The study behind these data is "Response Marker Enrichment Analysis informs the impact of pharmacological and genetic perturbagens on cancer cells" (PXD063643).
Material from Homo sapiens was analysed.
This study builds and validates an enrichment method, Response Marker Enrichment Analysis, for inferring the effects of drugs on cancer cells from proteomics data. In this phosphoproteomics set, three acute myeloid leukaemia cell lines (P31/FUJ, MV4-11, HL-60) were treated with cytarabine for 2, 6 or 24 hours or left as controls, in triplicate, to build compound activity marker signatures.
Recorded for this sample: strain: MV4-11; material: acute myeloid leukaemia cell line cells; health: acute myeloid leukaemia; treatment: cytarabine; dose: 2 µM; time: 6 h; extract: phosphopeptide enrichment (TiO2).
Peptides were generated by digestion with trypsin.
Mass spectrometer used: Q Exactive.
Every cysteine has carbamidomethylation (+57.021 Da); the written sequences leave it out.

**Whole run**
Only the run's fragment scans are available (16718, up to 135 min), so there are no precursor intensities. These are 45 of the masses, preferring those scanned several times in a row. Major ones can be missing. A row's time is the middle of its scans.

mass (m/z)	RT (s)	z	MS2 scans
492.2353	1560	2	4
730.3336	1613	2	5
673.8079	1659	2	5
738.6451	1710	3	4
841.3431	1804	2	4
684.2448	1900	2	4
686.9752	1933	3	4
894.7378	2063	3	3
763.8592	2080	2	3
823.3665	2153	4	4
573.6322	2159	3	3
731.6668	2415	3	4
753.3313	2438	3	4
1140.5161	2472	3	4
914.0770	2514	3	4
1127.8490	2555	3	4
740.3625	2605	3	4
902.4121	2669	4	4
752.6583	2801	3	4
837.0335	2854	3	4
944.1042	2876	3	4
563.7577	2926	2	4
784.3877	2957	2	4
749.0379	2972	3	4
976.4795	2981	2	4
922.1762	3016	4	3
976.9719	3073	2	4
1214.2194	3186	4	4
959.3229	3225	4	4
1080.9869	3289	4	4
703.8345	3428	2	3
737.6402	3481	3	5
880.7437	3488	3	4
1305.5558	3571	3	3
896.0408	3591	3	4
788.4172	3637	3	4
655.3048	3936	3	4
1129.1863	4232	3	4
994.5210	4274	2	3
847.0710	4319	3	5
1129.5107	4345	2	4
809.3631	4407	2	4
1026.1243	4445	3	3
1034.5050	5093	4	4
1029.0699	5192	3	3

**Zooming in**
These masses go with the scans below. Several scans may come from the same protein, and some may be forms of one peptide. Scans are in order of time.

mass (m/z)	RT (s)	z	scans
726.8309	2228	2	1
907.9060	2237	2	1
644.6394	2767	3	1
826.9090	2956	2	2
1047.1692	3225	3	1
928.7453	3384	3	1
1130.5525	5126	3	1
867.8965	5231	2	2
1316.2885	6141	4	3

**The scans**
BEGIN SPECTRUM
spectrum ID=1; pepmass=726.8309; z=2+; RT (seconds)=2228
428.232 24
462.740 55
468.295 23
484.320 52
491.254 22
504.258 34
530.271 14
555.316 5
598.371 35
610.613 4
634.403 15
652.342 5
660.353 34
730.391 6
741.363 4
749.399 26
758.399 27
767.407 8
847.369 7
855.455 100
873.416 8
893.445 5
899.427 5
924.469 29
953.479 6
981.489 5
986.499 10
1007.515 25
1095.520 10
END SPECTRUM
Peak labels: 855.455 [y7+], 462.740 [y8-H3PO4++], 484.320 [y4+], 598.371 [y5+], 924.469 [y8-H3PO4+], 758.399 [y6+], 428.232 [y7++], 741.363 [y6-NH3+]
Candidate: ELSTS[Phospho]PCNPIVR
Certainty: very likely, 90%
Source protein: Zinc finger protein 106 (ZNF106, Q9H2Y7)

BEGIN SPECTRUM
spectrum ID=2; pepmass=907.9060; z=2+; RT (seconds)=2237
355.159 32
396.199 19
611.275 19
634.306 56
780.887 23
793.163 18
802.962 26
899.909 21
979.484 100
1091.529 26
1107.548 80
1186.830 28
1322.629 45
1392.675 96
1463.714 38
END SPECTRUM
Peak labels: 979.484 [y10+], 1392.675 [y14+], 1107.548 [y11+], 1463.714 [y15+], 355.159 [int. PAAD], 780.887 [y16++]
Candidate: SS[Phospho]PAADVQGENFSGAAVK
Certainty: toss-up, 50%
Lower-ranked matches: S[Phospho]SPAADVQGENFSGAAVK, toss-up, 40%
The site of the modification is ambiguous.
Source protein: a variant or close relative of Leukocyte immunoglobulin-like receptor subfamily B member 4 (LILRB4, Q8NHJ6)

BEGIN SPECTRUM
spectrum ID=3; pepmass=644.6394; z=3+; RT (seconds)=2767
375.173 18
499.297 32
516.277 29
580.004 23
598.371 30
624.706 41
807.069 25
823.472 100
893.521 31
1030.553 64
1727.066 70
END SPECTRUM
Peak labels: 823.472 [y8+], 499.297 [y5+], 598.371 [y6+]
Candidate: TDGFAEAIHS[Phospho]PQVAGVPR
Certainty: toss-up, 55%
Source protein: Nucleoprotein TPR (TPR, P12270), if the peptide is right

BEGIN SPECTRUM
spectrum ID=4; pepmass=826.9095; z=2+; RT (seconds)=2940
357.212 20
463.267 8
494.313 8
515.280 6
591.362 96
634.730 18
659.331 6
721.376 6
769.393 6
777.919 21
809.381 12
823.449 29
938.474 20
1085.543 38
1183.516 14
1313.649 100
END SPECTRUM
Peak labels: 1313.649 [y11-H3PO4+], 591.362 [y5+], 1085.543 [y9-H3PO4+], 823.449 [y7-H3PO4+], 777.919 [prec-H3PO4++], 357.212 [b3+], 938.474 [y8-H3PO4+], 1183.516 [y9+], 494.313 [y4+], 721.376 [y12-H3PO4++]
Candidate: LKDLFDYS[Phospho]PPLHK
Certainty: near certain, 99%
Source protein: Bcl-2-associated transcription factor 1 (BCLAF1, Q9NYF8)

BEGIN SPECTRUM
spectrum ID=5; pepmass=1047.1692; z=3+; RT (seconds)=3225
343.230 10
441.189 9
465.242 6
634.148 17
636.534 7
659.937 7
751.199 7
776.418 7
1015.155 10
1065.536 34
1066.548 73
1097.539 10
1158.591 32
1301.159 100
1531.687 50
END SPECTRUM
Peak labels: 1301.159 [y25++], 1066.548 [y20++], 1158.591 [y22++], 343.230 [y3+]
Candidate: GS[Phospho]VSQPSTPSPPKPTGIFQTSANSSFEPVK
Certainty: long shot, 35%
Lower-ranked matches: GSVS[Phospho]QPSTPSPPKPTGIFQTSANSSFEPVK, long shot, 20%
The site of the modification is ambiguous.
Source protein: Protein transport protein Sec16A (SEC16A, O15027), if the peptide is right

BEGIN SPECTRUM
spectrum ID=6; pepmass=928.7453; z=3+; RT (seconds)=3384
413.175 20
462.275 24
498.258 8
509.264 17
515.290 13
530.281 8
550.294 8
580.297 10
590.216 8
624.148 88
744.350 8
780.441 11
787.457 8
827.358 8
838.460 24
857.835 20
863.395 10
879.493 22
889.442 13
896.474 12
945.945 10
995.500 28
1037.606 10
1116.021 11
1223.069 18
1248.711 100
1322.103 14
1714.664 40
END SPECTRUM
Peak labels: nothing assigned
Candidate: no confident match

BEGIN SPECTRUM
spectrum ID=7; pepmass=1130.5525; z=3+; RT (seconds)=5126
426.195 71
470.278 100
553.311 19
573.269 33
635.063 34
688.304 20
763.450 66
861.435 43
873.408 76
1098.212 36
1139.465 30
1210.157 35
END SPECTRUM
Peak labels: 470.278 [y4+], 873.408 [b9+], 426.195 [b5+], 763.450 [y7-H3PO4+], 861.435 [y7+], 1210.157 [y23-H3PO4++], 573.269 [b6+], 553.311 [y5-H3PO4+]
Candidate: [Gln->pyro-Glu]-QGSGLFSNVLISGHGPGAHPQLPLT[Phospho]PLT[Phospho]PTPR
Certainty: toss-up, 50%
Lower-ranked matches: [Gln->pyro-Glu]-QGSGLFSNVLIS[Phospho]GHGPGAHPQLPLTPLT[Phospho]PTPR, long shot, 5%
The site of the modification is ambiguous.
Source protein: Transcriptional-regulating factor 1 (TRERF1, Q96PN7), if the peptide is right

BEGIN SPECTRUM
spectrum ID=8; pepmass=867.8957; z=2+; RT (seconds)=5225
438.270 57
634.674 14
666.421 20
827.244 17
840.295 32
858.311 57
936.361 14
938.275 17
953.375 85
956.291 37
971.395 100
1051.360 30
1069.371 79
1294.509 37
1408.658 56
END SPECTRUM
Peak labels: 971.395 [b9-H3PO4+], 1069.371 [b9+], 438.270 [int. PQLV], 858.311 [b8-H3PO4+], 1408.658 [b13-H3PO4+], 956.291 [b8+], 1294.509 [b11+], 1051.360 [b9-H2O+], 666.421 [y6+], 938.275 [b8-H2O+], 827.244 [b7+]
Candidate: ATNES[Phospho]EDEIPQLVPI
Certainty: likely, 65%
Lower-ranked matches: AT[Phospho]NESEDEIPQLVPI, long shot, 25%
The site of the modification is ambiguous.
Source protein: Ribosomal L1 domain-containing protein 1 (RSL1D1, O76021)

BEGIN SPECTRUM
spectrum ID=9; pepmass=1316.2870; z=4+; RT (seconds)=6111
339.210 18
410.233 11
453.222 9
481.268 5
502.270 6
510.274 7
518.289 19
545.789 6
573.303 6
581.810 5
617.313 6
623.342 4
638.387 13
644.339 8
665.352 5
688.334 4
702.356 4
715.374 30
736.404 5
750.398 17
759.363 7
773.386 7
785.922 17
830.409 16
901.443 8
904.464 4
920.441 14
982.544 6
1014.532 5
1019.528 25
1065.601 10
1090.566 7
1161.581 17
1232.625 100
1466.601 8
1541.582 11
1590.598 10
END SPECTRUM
Peak labels: nothing assigned
Candidate: no reliable match

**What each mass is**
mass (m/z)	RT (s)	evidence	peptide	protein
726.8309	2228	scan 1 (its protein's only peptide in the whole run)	ELSTS[Phospho]PCNPIVR	ZNF106 (rests on one peptide)
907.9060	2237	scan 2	SS[Phospho]PAADVQGENFSGAAVK (site uncertain)	a variant or close relative of LILRB4
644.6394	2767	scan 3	TDGFAEAIHS[Phospho]PQVAGVPR (uncertain)	TPR, if the peptide is right
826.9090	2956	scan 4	LKDLFDYS[Phospho]PPLHK	BCLAF1
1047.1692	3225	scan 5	GS[Phospho]VSQPSTPSPPKPTGIFQTSANSSFEPVK (only a guess)	SEC16A, if the peptide is right
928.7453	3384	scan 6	unlabelled	-
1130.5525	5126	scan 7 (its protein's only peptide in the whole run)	[Gln->pyro-Glu]-QGSGLFSNVLISGHGPGAHPQLPLT[Phospho]PLT[Phospho]PTPR (uncertain)	TRERF1, if the peptide is right (rests on one peptide)
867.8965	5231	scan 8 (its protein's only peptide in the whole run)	ATNES[Phospho]EDEIPQLVPI (site uncertain)	RSL1D1 (rests on one peptide)
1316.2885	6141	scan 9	unlabelled	-